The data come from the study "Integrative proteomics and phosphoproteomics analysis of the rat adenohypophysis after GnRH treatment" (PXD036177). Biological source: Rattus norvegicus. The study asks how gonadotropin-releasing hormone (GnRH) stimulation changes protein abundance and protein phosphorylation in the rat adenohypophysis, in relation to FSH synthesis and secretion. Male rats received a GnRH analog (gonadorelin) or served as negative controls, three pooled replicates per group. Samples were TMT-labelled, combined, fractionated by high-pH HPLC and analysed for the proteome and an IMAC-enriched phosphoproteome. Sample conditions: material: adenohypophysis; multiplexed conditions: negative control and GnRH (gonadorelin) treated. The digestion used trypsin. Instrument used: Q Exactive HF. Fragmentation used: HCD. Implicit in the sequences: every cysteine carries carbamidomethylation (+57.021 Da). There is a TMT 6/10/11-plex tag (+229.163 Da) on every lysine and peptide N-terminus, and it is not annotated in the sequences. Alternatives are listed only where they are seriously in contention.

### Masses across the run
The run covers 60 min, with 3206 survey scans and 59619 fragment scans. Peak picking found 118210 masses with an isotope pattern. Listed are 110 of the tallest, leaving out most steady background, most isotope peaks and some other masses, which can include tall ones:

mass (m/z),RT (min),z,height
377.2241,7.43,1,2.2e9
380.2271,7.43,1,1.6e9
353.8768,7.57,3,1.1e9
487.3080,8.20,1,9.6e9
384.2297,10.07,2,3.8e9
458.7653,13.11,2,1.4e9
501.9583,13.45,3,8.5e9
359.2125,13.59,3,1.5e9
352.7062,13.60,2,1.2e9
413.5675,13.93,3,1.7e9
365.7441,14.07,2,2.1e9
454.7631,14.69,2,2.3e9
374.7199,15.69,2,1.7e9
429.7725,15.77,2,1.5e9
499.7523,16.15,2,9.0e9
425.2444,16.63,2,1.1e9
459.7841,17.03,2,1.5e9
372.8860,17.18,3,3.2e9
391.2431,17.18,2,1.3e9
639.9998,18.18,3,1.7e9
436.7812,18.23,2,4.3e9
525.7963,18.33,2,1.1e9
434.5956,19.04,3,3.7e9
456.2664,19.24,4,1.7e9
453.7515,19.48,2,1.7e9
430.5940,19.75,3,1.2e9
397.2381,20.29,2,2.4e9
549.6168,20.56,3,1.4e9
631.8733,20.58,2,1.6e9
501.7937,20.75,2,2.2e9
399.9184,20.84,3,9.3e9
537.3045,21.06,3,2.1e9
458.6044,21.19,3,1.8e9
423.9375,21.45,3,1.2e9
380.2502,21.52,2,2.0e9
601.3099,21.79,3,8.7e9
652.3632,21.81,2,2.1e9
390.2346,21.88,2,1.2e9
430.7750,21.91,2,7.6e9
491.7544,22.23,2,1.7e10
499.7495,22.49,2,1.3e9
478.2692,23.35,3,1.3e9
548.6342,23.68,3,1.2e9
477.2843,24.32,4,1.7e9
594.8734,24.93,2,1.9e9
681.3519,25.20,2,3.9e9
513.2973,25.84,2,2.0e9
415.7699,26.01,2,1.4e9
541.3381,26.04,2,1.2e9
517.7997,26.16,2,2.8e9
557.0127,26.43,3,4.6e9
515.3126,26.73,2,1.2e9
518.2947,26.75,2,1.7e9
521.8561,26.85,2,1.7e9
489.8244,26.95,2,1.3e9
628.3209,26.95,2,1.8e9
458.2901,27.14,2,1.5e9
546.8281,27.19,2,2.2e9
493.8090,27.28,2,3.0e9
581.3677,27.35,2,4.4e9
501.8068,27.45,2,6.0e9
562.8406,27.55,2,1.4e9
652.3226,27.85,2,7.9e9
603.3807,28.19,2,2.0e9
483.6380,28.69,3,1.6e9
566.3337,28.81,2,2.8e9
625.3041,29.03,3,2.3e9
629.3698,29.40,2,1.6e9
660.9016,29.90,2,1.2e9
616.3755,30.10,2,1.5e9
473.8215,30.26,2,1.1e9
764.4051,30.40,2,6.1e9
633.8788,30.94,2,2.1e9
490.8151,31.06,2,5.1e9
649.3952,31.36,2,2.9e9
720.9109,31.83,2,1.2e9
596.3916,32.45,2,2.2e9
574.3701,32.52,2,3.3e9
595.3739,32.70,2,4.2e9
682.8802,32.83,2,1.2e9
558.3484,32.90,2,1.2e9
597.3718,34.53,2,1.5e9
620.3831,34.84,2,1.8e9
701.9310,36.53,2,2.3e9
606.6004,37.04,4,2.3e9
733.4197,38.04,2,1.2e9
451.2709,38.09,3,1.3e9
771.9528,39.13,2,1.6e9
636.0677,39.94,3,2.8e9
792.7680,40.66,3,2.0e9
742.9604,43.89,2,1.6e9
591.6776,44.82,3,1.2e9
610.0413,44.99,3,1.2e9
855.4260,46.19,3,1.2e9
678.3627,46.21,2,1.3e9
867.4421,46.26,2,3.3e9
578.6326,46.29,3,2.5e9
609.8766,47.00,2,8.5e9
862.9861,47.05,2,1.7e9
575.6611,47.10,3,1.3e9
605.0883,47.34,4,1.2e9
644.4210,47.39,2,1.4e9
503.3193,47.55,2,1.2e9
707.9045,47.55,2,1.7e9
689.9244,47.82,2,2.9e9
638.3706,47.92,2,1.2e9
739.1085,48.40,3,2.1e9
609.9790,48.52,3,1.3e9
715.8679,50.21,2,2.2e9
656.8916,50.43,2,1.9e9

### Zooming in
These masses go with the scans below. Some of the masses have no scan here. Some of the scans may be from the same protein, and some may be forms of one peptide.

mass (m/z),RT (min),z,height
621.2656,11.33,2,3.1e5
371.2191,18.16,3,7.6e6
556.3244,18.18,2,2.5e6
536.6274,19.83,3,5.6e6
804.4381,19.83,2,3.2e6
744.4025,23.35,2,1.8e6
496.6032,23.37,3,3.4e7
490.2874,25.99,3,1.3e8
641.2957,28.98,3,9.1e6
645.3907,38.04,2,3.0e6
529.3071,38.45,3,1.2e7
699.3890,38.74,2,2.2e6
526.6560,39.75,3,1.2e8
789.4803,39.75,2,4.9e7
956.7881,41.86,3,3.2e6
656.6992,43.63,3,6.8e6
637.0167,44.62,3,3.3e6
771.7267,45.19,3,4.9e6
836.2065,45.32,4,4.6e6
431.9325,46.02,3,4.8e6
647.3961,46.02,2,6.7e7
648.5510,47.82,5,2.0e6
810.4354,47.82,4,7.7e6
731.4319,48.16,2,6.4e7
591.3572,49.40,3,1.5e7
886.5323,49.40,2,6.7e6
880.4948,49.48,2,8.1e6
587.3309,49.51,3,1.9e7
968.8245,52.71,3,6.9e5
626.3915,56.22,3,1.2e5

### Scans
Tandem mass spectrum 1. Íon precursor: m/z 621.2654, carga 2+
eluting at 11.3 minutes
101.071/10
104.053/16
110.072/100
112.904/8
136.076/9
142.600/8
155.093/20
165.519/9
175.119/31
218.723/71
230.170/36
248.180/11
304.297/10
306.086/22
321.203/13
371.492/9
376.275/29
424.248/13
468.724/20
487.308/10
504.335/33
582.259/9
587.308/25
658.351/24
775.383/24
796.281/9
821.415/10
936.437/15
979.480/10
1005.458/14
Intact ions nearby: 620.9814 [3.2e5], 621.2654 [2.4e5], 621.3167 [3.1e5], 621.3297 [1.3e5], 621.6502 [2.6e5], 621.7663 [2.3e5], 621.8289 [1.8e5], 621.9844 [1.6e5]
Peaks accounted for: none made
Matches: no peptide assigned

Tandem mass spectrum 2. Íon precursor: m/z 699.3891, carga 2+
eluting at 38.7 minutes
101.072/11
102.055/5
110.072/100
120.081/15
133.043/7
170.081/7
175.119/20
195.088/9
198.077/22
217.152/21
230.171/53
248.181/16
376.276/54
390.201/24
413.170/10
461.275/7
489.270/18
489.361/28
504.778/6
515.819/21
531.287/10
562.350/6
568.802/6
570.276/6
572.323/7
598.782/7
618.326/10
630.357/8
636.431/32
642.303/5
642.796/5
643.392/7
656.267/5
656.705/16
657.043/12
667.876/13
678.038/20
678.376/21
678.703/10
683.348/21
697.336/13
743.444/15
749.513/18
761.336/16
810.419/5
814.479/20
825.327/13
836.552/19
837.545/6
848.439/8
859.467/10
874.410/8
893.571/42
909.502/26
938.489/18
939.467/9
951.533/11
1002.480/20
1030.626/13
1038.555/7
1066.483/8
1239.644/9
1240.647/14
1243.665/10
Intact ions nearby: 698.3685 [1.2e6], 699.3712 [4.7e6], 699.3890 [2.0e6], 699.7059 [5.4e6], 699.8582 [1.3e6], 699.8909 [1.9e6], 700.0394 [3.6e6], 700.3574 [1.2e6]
Peaks accounted for: 133.043 (imm C(cam)), 230.171 (cleaved tag), 376.276 (y(1)), 390.201 (b(1)), 461.275 (a(2)), 489.270 (b(2)), 562.350 (y(2)), 909.502 (y(5))
Matches:
1. CVPSYWK [about even, 55%]
Likely co-fragmented peptide: GEM(ox)M(ox)DLQHGSLFLK [z=3] - 489.361 (y(2)), 636.431 (y(3)), 749.513 (y(4)), 825.327 (b(5)), 893.571 (y(6)), 1030.626 (y(7))

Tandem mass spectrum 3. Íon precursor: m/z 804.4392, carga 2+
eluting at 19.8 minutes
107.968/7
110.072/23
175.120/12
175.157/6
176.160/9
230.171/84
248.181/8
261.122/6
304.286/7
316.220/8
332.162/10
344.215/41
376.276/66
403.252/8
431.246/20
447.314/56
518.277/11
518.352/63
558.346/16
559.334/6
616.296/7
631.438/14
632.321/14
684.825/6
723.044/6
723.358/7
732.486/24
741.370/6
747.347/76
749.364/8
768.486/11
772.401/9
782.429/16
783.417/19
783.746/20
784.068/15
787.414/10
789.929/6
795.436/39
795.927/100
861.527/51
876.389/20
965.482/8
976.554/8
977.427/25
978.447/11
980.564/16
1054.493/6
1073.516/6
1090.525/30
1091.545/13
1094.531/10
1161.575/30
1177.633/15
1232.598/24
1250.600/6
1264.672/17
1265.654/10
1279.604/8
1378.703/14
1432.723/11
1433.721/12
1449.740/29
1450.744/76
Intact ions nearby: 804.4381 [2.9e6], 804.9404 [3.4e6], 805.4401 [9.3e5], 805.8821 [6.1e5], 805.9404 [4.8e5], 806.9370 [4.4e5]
Peaks accounted for: 230.171 (cleaved tag), 316.220 (a(1)), 344.215 (b(1)), 376.276 (y(1)), 403.252 (a(2)), 431.246 (b(2)), 447.314 (y(2)), 518.277 (b(3)), 518.352 (y(3)), 631.438 (y(4)), 632.321 (b(4)), 732.486 (y(5)), 747.347 (b(5)), 795.436 (p-H2O++), 795.927 (p-NH3++), 861.527 (y(6)), 876.389 (b(6)), 976.554 (y(7)), 977.427 (b(7)), 1090.525 (b(8)), 1161.575 (b(9)), 1177.633 (y(9)), 1232.598 (b(10)), 1264.672 (y(10))
Matches:
1. NSSNDETIAAK [almost certain, 99%]

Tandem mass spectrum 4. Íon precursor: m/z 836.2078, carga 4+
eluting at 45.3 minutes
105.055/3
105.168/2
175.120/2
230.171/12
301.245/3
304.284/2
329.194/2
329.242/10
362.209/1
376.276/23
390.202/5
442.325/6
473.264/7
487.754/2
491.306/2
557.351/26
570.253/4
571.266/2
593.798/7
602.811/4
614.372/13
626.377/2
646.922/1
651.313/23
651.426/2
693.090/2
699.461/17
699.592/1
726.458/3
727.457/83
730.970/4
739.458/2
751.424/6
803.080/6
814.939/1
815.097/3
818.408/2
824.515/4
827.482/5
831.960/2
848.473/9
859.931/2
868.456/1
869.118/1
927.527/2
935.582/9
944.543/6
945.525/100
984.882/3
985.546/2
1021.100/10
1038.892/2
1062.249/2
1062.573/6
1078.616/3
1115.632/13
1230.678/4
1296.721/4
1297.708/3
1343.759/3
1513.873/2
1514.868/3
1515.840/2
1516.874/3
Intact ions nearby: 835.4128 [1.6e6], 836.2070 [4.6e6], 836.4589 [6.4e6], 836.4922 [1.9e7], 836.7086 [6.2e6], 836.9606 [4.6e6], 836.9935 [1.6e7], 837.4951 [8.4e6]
Peaks accounted for: 230.171 (cleaved tag), 362.209 (a(1)), 376.276 (y(1)), 390.202 (b(1)), 487.754 (b(6)++), 593.798 (b(8)++), 626.377 (y(3)), 646.922 (y(7)++), 651.313 (b(9)++), 730.970 (y(9)++), 739.458 (y(4)), 803.080 (b(17)+++), 818.408 (b(5)), 868.456 (b(19)+++), 935.582 (y(6)), 984.882 (y(22)+++), 1021.100 (y(14)++), 1078.616 (y(15)++), 1297.708 (y(19)-NH3++)
Matches:
1. CPFPSRPDN(deam)GFVNYPAKPVLSYK [almost certain, 99%]

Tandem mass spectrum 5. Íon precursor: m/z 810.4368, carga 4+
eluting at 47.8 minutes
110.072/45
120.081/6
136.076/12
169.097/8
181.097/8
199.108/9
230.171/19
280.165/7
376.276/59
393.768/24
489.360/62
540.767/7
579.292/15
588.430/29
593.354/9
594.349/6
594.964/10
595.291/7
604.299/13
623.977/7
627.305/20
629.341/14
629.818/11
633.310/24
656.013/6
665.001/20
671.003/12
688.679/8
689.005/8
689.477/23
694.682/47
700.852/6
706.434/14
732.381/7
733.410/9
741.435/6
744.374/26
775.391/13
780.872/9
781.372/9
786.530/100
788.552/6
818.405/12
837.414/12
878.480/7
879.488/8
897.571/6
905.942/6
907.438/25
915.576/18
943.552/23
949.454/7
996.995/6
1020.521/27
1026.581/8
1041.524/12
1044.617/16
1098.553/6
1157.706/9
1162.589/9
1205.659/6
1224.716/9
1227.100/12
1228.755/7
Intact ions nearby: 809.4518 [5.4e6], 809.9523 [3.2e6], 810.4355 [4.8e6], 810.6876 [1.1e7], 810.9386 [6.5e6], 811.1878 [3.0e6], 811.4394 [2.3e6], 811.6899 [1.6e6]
Peaks accounted for: 110.072 (imm H), 136.076 (imm Y), 181.097 (int. PT-H2O), 199.108 (int. PT), 230.171 (cleaved tag), 376.276 (y(1)), 393.768 (y(5)++), 489.360 (y(2)), 579.292 (b(8)++), 588.430 (y(3)), 604.299 (b(14)+++), 629.341 (b(4)), 629.818 (b(9)++), 633.310 (b(15)+++), 671.003 (b(16)+++), 689.477 (y(4)), 694.682 (b(17)+++), 700.852 (b(11)++), 732.381 (b(18)+++), 744.374 (b(5)), 775.391 (b(19)+++), 780.872 (b(12)++), 781.372 (b(12)++ isotope), 786.530 (y(5)), 818.405 (b(20)+++), 837.414 (b(13)++), 897.571 (y(6)-H2O), 905.942 (b(14)++), 907.438 (b(6)), 915.576 (y(6)), 949.454 (b(15)++), 996.995 (b(16)-H2O++), 1020.521 (b(7)), 1041.524 (b(17)++), 1044.617 (y(7)), 1157.706 (y(8)), 1162.589 (b(19)++), 1227.100 (b(20)++)
Matches:
1. NVADDYIHTAACLHSLALEEPTVIK [almost certain, 99%]

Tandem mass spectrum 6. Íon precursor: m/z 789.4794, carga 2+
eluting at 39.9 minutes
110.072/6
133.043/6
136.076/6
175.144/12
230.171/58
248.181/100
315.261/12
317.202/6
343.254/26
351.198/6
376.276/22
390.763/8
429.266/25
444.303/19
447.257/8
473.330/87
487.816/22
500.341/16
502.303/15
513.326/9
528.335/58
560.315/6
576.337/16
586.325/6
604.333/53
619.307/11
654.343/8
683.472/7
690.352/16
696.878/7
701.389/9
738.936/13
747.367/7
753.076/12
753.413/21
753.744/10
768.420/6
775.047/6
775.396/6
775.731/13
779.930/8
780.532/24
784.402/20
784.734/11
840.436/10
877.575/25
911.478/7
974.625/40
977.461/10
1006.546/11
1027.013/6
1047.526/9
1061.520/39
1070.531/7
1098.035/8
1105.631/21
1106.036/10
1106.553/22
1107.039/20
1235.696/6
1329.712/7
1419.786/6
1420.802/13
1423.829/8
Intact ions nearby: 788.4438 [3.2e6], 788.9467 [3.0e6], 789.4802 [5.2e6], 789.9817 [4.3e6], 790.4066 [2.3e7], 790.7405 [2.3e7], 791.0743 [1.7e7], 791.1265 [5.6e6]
Peaks accounted for: 133.043 (imm C(cam)), 230.171 (cleaved tag), 315.261 (a(1)), 343.254 (b(1)), 376.276 (y(1)), 390.763 (y(5)++), 444.303 (b(2)), 473.330 (y(2)), 487.816 (y(7)++), 502.303 (int. PPPPI), 576.337 (a(3)), 586.325 (b(3)-H2O), 604.333 (b(3)), 683.472 (y(4)), 701.389 (b(4)), 877.575 (y(6)), 974.625 (y(7)), 1105.631 (b(8)), 1235.696 (y(9))
Matches:
1. ITCPPPPIPK [almost certain, 99%]

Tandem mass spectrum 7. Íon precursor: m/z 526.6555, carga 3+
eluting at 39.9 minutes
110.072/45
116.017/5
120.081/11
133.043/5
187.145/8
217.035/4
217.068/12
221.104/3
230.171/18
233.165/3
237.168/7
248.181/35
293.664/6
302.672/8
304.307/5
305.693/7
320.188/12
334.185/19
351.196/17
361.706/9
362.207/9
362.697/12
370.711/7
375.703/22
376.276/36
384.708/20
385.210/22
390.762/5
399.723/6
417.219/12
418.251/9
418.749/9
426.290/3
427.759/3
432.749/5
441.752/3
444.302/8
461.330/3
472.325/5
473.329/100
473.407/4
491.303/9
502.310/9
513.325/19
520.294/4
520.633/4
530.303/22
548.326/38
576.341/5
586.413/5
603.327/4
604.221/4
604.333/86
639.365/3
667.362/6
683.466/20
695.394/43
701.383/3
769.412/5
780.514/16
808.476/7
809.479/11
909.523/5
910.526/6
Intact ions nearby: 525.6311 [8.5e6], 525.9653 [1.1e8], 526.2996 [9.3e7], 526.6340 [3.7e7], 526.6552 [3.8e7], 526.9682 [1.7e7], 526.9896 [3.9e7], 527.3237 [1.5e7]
Same neutral mass as scan 6, at another charge and at about the same time. Shared peaks include scan 6's b(2), b(3), b(4), y(1), y(2), y(4) and y(5)++.
Peaks accounted for: 133.043 (imm C(cam)), 230.171 (cleaved tag), 237.168 (y(2)++), 376.276 (y(1)), 390.762 (y(5)++), 426.290 (b(2)-H2O), 444.302 (b(2)), 473.329 (y(2)), 576.341 (a(3)), 586.413 (y(3)), 604.333 (b(3)), 683.466 (y(4)), 701.383 (b(4)), 780.514 (y(5))
Matches:
1. ITCPPPPIPK [almost certain, 99%]

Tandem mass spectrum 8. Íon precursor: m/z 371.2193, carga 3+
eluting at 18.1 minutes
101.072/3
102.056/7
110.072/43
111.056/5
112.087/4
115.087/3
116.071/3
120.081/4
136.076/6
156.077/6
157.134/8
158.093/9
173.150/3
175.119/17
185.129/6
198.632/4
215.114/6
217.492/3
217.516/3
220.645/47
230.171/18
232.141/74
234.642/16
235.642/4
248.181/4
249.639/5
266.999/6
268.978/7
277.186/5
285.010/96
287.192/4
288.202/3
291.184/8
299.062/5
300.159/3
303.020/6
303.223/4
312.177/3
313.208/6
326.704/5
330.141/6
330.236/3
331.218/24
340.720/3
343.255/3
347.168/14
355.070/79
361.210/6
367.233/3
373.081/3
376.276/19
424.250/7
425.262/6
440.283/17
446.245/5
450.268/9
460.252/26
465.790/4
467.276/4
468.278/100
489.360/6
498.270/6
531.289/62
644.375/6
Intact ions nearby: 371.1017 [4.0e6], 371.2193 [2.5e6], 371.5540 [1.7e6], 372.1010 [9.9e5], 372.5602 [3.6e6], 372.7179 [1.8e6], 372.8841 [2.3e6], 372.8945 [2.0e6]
Peaks accounted for: 110.072 (imm H), 112.087 (imm R-NH3), 157.134 (int. IA-CO), 158.093 (y(1)-NH3), 175.119 (y(1)), 185.129 (int. IA), 215.114 (y(2)-NH3), 230.171 (cleaved tag), 232.141 (y(2)), 234.642 (b(2)++), 291.184 (b(3)++), 303.223 (a(1)), 326.704 (b(4)++), 330.141 (y(3)-NH3), 331.218 (b(1)), 347.168 (y(3)), 440.283 (a(2)), 450.268 (b(2)-H2O), 460.252 (y(4)), 468.278 (b(2)), 531.289 (y(5)), 644.375 (y(6))
Matches:
1. THIALDGR [almost certain, 99%]

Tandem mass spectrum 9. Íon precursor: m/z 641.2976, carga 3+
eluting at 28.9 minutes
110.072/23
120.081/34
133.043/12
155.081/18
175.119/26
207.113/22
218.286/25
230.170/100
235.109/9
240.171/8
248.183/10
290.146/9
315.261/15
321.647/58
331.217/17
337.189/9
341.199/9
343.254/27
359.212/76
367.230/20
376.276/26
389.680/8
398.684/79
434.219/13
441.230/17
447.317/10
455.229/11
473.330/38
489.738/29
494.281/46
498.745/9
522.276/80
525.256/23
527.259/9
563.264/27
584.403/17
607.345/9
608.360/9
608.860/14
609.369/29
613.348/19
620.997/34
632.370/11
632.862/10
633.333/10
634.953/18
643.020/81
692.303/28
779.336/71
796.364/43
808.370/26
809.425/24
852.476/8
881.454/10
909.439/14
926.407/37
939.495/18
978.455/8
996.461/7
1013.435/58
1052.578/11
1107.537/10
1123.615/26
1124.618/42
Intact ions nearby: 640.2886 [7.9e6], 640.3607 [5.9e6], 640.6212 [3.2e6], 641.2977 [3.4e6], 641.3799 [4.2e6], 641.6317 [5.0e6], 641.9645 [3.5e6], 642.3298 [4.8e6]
Peaks accounted for: 110.072 (imm H), 120.081 (imm F), 133.043 (imm C(cam)), 175.119 (y(1)), 230.170 (cleaved tag), 321.647 (b(3)++), 367.230 (b(1)), 389.680 (b(5)-H2O++), 398.684 (b(5)++), 434.219 (y(3)), 455.229 (b(6)++), 489.738 (b(7)-H2O++), 498.745 (b(7)++), 527.259 (b(2)), 563.264 (y(4)), 692.303 (y(5)), 779.336 (y(6)), 796.364 (b(5)), 881.454 (a(6)), 909.439 (b(6)), 926.407 (y(7)), 978.455 (b(7)-H2O), 996.461 (b(7)), 1013.435 (y(8))
Matches:
1. HCDPGLSFSEEVCR [almost certain, 99%]

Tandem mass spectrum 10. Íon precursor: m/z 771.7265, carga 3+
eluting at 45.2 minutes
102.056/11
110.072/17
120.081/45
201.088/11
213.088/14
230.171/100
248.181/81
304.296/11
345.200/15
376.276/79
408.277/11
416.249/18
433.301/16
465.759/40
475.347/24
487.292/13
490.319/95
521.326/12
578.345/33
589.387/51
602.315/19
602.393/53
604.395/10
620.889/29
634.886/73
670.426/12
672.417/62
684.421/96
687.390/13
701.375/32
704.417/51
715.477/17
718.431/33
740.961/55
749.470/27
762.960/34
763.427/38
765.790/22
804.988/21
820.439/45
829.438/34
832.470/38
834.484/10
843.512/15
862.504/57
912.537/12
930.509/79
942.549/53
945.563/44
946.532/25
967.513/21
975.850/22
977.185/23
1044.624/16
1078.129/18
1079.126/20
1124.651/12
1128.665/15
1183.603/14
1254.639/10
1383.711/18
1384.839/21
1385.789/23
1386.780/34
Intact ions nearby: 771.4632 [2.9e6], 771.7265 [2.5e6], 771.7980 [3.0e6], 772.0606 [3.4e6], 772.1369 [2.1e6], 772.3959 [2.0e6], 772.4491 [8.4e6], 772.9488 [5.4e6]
Peaks accounted for: 102.056 (imm E), 120.081 (imm F), 230.171 (cleaved tag), 376.276 (y(1)), 465.759 (y(7)++), 475.347 (y(2)), 604.395 (y(3)), 718.431 (y(5)), 763.427 (b(5)), 820.439 (b(6)), 930.509 (y(7)), 967.513 (b(7)), 1183.603 (b(9)), 1254.639 (b(10))
Matches:
1. FESGLGFSEAEPDGGEVK [almost certain, 99%]

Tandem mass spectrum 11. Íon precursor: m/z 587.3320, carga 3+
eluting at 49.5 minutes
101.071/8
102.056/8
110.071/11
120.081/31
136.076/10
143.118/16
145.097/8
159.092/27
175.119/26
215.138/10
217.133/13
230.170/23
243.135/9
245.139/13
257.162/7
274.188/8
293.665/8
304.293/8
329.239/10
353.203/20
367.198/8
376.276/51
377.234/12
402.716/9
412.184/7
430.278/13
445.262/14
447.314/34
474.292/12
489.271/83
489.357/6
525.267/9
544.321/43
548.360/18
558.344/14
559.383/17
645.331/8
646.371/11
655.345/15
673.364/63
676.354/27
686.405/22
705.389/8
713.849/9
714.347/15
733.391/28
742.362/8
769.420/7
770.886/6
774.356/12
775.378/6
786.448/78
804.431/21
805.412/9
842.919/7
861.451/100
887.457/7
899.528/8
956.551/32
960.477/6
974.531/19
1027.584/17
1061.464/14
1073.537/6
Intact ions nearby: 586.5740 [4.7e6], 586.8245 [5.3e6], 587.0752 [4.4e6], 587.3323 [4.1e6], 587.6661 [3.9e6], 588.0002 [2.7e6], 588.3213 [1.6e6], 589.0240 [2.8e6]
Peaks accounted for: 102.056 (imm E), 120.081 (imm F), 175.119 (y(1)), 215.138 (int. LE-CO), 230.170 (cleaved tag), 243.135 (int. LE), 257.162 (y(2)-NH3), 274.188 (y(2)), 329.239 (b(1)), 430.278 (y(4)), 489.271 (b(2)), 544.321 (y(5)), 673.364 (y(6)), 733.391 (b(4)), 769.420 (y(7)-NH3), 786.448 (y(7)), 804.431 (b(5)), 861.451 (b(6)), 899.528 (y(8)), 956.551 (y(9)), 974.531 (b(7)), 1027.584 (y(10))
Matches:
1. VCPFAGILENGVVR [almost certain, 99%]

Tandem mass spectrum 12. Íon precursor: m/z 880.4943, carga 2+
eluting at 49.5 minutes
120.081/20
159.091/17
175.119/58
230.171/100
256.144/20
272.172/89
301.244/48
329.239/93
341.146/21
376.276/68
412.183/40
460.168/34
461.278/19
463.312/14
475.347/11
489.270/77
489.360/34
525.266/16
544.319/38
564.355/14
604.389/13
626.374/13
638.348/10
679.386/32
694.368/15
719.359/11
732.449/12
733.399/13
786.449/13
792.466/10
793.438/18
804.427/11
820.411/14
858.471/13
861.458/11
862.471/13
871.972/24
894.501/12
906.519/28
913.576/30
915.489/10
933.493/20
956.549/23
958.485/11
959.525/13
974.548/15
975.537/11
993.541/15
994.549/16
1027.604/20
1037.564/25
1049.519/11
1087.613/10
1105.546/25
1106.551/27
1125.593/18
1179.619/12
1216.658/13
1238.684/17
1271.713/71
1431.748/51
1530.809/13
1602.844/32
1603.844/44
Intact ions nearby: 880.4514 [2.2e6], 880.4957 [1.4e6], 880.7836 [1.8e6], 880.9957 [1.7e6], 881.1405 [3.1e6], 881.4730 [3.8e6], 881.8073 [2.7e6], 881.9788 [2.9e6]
The same neutral mass as scan 11, in a different charge state and at about the same time. The peaks in common include scan 11's b(5), b(6), b(7), y(1), y(5), y(7), y(9) and y(10).
Peaks accounted for: 120.081 (imm F), 175.119 (y(1)), 230.171 (cleaved tag), 301.244 (a(1)), 329.239 (b(1)), 461.278 (a(2)), 489.270 (b(2)), 544.319 (y(5)), 733.399 (b(4)), 786.449 (y(7)), 804.427 (b(5)), 861.458 (b(6)), 871.972 (p-NH3++), 956.549 (y(9)), 974.548 (b(7)), 1027.604 (y(10)), 1087.613 (b(8)), 1216.658 (b(9)), 1271.713 (y(12)), 1431.748 (y(13))
Matches:
1. VCPFAGILENGVVR [almost certain, 99%]

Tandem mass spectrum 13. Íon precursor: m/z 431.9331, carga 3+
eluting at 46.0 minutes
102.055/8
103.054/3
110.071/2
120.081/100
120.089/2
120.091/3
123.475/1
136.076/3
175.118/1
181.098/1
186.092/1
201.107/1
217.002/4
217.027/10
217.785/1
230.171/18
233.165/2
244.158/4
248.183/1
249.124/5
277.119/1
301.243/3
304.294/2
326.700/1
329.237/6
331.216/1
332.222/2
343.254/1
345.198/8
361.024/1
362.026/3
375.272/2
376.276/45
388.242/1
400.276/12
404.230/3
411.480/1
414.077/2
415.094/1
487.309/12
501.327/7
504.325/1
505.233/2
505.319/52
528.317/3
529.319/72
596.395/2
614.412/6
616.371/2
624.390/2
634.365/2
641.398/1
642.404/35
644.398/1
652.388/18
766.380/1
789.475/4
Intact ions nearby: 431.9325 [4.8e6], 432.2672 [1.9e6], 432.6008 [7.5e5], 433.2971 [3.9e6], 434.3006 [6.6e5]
Peaks accounted for: 102.055 (imm E), 120.081 (imm F), 230.171 (cleaved tag), 244.158 (y(2)-H2O++), 249.124 (int. FE-CO), 277.119 (int. FE), 301.243 (a(1)), 326.700 (y(3)++), 329.237 (b(1)), 376.276 (y(1)), 400.276 (b(2)), 487.309 (y(2)-H2O), 501.327 (a(3)), 505.319 (y(2)), 529.319 (b(3)), 614.412 (a(4)), 624.390 (b(4)-H2O), 642.404 (b(4)), 652.388 (y(3)), 789.475 (b(5))
Matches:
1. VAELFEK [highly likely, 85%]

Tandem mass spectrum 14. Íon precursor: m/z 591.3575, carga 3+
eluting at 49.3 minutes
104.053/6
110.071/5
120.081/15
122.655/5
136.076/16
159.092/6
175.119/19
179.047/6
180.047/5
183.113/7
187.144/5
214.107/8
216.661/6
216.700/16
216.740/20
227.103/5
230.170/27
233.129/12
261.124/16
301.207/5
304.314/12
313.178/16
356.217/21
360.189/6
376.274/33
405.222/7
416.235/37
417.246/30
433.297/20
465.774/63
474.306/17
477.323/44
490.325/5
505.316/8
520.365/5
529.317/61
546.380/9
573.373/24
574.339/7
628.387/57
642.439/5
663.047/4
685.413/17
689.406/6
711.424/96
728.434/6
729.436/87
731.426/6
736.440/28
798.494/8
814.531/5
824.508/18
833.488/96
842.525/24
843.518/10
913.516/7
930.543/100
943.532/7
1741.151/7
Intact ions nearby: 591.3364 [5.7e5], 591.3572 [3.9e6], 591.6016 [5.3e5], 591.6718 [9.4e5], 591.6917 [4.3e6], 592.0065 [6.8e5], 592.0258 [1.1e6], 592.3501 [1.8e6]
Peaks accounted for: 136.076 (imm Y), 175.119 (y(1)), 230.170 (cleaved tag), 233.129 (int. PY-CO), 261.124 (int. PY), 301.207 (b(1)), 360.189 (int. PYV), 416.235 (b(2)), 417.246 (y(7)++), 465.774 (y(8)++), 474.306 (y(4)), 529.317 (b(3)), 573.373 (y(5)), 628.387 (b(4)), 711.424 (b(5)-H2O), 729.436 (b(5)), 736.440 (y(6)), 824.508 (b(6)-H2O), 833.488 (y(7)), 842.525 (b(6)), 913.516 (y(8)-NH3), 930.543 (y(8))
Matches:
1. ADLVTLPPYVTVVR [almost certain, 99%]

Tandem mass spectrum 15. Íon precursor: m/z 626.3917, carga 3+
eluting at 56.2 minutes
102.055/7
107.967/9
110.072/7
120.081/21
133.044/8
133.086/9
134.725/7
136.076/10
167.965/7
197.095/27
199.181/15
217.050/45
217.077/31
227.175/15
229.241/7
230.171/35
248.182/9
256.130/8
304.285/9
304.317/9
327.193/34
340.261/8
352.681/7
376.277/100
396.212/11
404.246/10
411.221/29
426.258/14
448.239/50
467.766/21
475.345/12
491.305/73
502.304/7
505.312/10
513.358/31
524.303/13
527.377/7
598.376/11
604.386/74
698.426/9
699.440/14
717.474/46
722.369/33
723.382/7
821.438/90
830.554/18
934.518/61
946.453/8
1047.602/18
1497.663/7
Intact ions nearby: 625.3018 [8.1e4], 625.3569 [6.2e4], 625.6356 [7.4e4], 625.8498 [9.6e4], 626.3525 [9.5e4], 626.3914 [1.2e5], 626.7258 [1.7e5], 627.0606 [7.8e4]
Peaks accounted for: 136.076 (imm Y), 199.181 (int. IL-CO), 227.175 (int. IL), 230.171 (cleaved tag), 340.261 (int. ILL), 376.277 (y(1)), 491.305 (y(2)), 604.386 (y(3)), 717.474 (y(4)), 722.369 (b(5)), 821.438 (b(6)), 830.554 (y(5)), 934.518 (b(7)), 1047.602 (b(8))
Matches:
1. GYNTGVILLLLDK [almost certain, 99%]

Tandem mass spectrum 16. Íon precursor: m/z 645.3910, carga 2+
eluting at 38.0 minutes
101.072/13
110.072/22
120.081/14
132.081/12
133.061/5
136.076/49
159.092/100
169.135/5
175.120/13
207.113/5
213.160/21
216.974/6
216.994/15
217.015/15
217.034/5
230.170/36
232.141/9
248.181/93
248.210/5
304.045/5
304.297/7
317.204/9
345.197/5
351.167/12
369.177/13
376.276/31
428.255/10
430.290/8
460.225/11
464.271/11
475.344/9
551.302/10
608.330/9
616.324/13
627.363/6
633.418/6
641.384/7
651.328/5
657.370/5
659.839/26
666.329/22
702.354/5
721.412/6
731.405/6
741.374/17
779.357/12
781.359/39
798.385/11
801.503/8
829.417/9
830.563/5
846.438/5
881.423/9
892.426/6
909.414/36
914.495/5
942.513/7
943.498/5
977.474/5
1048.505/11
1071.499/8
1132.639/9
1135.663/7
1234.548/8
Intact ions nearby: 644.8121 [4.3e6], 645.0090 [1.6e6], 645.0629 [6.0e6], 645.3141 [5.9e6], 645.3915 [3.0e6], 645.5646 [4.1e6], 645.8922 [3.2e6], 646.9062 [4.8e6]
Peaks accounted for: 230.170 (cleaved tag), 317.204 (a(1)), 345.197 (b(1)), 376.276 (y(1)), 460.225 (b(2)), 475.344 (y(2)), 702.354 (b(4)), 914.495 (b(6))
Matches:
1. DDIELVK [highly likely, 90%]

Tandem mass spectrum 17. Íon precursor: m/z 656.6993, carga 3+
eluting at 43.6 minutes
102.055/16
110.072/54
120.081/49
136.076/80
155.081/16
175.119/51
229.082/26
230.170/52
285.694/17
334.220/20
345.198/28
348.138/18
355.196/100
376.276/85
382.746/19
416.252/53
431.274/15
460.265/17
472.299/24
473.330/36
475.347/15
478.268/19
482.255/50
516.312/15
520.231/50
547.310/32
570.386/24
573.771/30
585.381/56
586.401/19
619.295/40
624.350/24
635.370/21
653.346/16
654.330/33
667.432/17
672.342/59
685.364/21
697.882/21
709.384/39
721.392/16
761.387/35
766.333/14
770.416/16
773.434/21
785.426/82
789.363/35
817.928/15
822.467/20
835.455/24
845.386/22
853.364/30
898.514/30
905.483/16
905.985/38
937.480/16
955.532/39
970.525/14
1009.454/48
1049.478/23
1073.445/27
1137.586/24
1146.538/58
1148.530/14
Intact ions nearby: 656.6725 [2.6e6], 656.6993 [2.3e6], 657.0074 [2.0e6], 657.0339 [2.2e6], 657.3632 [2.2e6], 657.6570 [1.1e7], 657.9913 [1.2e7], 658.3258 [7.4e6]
Peaks accounted for: 102.055 (imm E), 120.081 (imm F), 175.119 (y(1)), 230.170 (cleaved tag), 416.252 (b(3)++), 516.312 (b(5)++), 624.350 (b(7)++), 697.882 (b(8)++), 721.392 (y(6)), 937.480 (y(8)), 1137.586 (y(10))
Matches:
1. KEDSISEFLSQAR [highly likely, 90%]
Likely co-fragmented peptide: DPETLLGYSM(ox)VGCQR [z=3] - 520.231 (y(4)), 619.295 (y(5)), 672.342 (b(4)), 766.333 (y(6)), 785.426 (b(5)), 853.364 (y(7)), 898.514 (b(6)), 955.532 (b(7)), 1073.445 (y(9))

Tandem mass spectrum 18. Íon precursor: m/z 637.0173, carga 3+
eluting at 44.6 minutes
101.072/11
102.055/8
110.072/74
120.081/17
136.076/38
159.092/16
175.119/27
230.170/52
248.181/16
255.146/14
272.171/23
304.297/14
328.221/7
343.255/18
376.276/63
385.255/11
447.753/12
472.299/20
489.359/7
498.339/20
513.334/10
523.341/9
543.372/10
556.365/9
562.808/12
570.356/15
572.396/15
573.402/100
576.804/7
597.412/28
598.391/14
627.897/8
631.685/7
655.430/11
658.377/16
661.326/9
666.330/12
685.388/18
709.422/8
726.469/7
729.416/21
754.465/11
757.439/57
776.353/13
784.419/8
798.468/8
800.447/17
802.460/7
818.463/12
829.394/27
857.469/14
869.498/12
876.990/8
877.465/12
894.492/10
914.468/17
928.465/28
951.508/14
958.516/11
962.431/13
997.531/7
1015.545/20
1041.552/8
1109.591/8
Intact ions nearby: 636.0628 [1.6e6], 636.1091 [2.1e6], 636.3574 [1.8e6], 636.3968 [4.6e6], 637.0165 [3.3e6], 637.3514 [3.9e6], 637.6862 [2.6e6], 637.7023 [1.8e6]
Peaks accounted for: 102.055 (imm E), 110.072 (imm H), 159.092 (imm W), 175.119 (y(1)), 230.170 (cleaved tag), 255.146 (y(2)-NH3), 272.171 (y(2)), 343.255 (b(1)), 385.255 (y(3)), 447.753 (y(7)++), 472.299 (b(2)), 498.339 (y(4)), 576.804 (b(9)++), 597.412 (y(5)), 658.377 (b(3)), 729.416 (b(4)), 757.439 (y(6)), 800.447 (b(5)), 857.469 (b(6)), 877.465 (y(7)-NH3), 894.492 (y(7)), 951.508 (y(8)), 958.516 (b(7)), 997.531 (b(8)-H2O), 1015.545 (b(8)), 1109.591 (y(10))
Matches:
1. LEWAAGTGHCVLLPR [almost certain, 99%]

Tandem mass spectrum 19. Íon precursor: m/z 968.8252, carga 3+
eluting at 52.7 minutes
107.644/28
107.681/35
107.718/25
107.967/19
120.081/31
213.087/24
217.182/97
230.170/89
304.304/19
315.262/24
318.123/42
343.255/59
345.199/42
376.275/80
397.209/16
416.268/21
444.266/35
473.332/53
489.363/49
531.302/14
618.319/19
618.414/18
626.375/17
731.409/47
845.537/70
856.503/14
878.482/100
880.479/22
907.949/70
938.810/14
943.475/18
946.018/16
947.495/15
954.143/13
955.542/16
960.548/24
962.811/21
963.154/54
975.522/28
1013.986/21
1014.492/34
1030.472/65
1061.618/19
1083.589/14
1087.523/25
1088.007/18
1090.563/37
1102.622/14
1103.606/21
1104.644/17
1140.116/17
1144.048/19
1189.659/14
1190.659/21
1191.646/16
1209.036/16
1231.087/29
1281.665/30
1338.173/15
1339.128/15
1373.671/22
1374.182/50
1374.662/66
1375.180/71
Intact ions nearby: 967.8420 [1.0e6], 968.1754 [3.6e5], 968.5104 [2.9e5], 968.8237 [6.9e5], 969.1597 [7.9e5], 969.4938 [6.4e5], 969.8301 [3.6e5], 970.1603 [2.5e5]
Peaks accounted for: none made
Matches: none found

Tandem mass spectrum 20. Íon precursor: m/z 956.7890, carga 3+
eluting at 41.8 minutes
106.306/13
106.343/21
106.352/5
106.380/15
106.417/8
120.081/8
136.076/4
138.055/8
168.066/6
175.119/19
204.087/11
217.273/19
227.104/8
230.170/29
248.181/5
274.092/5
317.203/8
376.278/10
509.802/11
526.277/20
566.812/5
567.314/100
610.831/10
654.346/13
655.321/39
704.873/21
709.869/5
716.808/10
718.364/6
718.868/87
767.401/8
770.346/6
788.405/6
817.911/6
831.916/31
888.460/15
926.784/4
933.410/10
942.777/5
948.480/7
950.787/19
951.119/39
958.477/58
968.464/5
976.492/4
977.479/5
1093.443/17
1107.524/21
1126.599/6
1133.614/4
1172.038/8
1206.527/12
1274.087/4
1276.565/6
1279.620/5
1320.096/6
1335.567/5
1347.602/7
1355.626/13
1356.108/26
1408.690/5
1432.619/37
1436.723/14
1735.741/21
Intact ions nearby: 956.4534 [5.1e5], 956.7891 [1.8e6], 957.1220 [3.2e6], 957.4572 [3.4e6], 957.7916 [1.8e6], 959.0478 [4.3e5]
Peaks accounted for: 120.081 (imm F), 136.076 (imm Y), 175.119 (y(1)), 227.104 (int. EP), 230.170 (cleaved tag), 317.203 (b(1)), 509.802 (b(5)++), 526.277 (y(4)), 567.314 (b(6)++), 610.831 (b(7)++), 654.346 (b(8)++), 655.321 (y(5)), 709.869 (b(9)-H2O++), 716.808 (y(11)++), 718.868 (b(9)++), 767.401 (b(10)++), 770.346 (y(6)), 831.916 (b(11)++), 888.460 (b(12)++), 933.410 (y(7)), 950.787 (p-H2O+++), 951.119 (p-NH3+++), 968.464 (b(13)++), 1093.443 (y(8)), 1107.524 (b(15)++), 1133.614 (b(6)), 1172.038 (b(16)++), 1206.527 (y(9)), 1274.087 (b(18)++), 1276.565 (y(19)++), 1335.567 (y(10)), 1432.619 (y(11)), 1436.723 (b(9)), 1735.741 (y(14))
Matches:
1. SSQKEDSSEPEICYDEFGFR [almost certain, 99%]

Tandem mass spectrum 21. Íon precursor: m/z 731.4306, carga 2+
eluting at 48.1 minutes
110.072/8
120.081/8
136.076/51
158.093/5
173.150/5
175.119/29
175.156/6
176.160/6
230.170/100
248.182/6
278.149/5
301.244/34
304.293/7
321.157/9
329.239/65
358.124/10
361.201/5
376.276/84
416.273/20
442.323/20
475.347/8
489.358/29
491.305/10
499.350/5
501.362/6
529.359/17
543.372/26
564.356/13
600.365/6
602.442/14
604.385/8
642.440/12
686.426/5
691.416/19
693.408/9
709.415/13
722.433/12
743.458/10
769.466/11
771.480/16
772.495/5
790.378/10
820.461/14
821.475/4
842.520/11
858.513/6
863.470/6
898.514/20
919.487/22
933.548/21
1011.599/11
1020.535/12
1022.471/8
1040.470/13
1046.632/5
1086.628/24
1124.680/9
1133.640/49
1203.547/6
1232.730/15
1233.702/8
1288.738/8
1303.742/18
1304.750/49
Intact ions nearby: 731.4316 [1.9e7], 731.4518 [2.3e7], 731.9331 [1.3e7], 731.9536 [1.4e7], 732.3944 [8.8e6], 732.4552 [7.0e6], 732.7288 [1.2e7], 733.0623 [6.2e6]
Peaks accounted for: 136.076 (imm Y), 158.093 (y(1)-NH3), 175.119 (y(1)), 230.170 (cleaved tag), 301.244 (a(1)), 321.157 (y(2)-NH3), 329.239 (b(1)), 442.323 (b(2)), 543.372 (b(3)), 564.356 (y(4)), 722.433 (p-H2O++), 769.466 (b(5)), 898.514 (b(6)), 919.487 (y(7)), 1011.599 (b(7)), 1020.535 (y(8)), 1124.680 (b(8)), 1133.640 (y(9))
Matches:
1. VLTPEELLYR [almost certain, 99%]
Likely co-fragmented peptide: VSILESLDK [z=2] - 376.276 (y(1)), 416.273 (b(2)), 491.305 (y(2)), 529.359 (b(3)), 604.385 (y(3)), 642.440 (b(4)), 771.480 (b(5)), 820.461 (y(5)), 858.513 (b(6)), 933.548 (y(6)), 1046.632 (y(7)), 1086.628 (b(8))

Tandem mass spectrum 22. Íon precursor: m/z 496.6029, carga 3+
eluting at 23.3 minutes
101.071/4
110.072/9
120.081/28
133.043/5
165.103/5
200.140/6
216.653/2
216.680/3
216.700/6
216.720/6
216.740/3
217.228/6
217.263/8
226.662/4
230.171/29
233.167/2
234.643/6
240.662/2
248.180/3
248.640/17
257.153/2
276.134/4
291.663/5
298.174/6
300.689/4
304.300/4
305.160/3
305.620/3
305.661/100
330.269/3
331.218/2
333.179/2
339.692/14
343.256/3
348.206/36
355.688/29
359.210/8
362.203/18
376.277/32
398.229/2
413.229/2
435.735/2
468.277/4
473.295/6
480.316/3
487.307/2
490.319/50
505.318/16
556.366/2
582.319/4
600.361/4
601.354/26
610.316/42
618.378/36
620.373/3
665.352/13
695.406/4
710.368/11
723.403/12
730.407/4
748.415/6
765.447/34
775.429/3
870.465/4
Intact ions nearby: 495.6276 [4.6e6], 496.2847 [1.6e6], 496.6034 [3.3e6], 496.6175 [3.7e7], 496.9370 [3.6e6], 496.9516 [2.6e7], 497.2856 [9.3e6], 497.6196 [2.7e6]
Peaks accounted for: 110.072 (imm H), 133.043 (imm C(cam)), 230.171 (cleaved tag), 240.662 (b(2)++), 298.174 (b(3)++), 333.179 (y(3)++), 343.256 (b(1)), 355.688 (b(4)++), 376.277 (y(1)), 480.316 (b(2)), 487.307 (y(2)-H2O), 505.318 (y(2)), 665.352 (y(3)), 710.368 (b(4))
Matches:
1. LHDDLCEK [almost certain, 99%]
Likely co-fragmented peptide: EHNIFQNK [z=3] - 490.319 (y(2)), 610.316 (b(3)), 618.378 (y(3)), 723.403 (b(4)), 765.447 (y(4)), 870.465 (b(5))

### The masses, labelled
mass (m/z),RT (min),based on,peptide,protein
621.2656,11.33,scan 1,unlabelled,-
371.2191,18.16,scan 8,THIALDGR,Itgb3
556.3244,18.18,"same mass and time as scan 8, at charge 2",THIALDGR,Itgb3
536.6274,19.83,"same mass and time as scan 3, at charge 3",NSSNDETIAAK,Sgsm3
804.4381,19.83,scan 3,NSSNDETIAAK,Sgsm3
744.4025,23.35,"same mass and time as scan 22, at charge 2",LHDDLCEK,Lrrc47
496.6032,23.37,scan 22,LHDDLCEK,Lrrc47
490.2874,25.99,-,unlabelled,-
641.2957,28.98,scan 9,HCDPGLSFSEEVCR,Vegfc
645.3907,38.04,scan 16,DDIELVK,Itgb3
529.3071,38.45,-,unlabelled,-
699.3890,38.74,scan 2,CVPSYWK (uncertain),"Vegfc, if the peptide is right"
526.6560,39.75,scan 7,ITCPPPPIPK,Apoh
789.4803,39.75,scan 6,ITCPPPPIPK,Apoh
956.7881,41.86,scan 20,SSQKEDSSEPEICYDEFGFR,Sgsm3
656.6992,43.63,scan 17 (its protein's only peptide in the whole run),KEDSISEFLSQAR,Gpatch1 (rests on one peptide)
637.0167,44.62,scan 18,LEWAAGTGHCVLLPR,Stk11ip
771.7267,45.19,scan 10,FESGLGFSEAEPDGGEVK,Vegfc
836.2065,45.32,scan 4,CPFPSRPDN(deam)GFVNYPAKPVLSYK,Apoh
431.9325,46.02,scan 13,VAELFEK,Snx5
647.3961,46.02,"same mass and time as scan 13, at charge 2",VAELFEK,Snx5
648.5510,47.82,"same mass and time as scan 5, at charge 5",NVADDYIHTAACLHSLALEEPTVIK,Snx5
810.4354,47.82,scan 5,NVADDYIHTAACLHSLALEEPTVIK,Snx5
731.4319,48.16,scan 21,VLTPEELLYR,Sgsm3
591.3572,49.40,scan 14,ADLVTLPPYVTVVR,Lrrc47
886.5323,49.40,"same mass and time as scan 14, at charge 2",ADLVTLPPYVTVVR,Lrrc47
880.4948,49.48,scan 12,VCPFAGILENGVVR,Apoh
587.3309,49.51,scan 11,VCPFAGILENGVVR,Apoh
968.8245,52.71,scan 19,unlabelled,-
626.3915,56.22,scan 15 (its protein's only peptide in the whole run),GYNTGVILLLLDK,Large1 (rests on one peptide)

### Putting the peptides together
- Scans 3, 20 and 21: 3 peptides of Small G protein signaling modulator 3 (Sgsm3, Q6P6R7). These scans cover residues 29-48, 146-156 and 624-633 of its 749 residues.
- Scans 4, 6, 7, 11 and 12: 3 peptides of Beta-2-glycoprotein 1 (Apoh, P26644). These scans cover residues 35-48, 92-101 and 157-179 of its 297 residues.
- Scans 5 and 13: 2 peptides of Sorting nexin-5 (Snx5, B1H267). These scans cover residues 239-263 and 269-275 of its 404 residues.
- Scans 8 and 16: 2 peptides of Integrin beta-3 (Itgb3, Q8R2H2). These scans cover residues 279-286 and 662-668 of its 787 residues.
- Scans 9 and 10: 2 peptides of Vascular endothelial growth factor C (Vegfc, O35757). These scans cover residues 32-49 and 390-403 of its 415 residues. Scan 2 may belong here too.
- Scans 14 and 22: 2 peptides of Leucine rich repeat containing 47 (Lrrc47, F1LT49). These scans cover residues 381-388 and 588-601 of its 601 residues.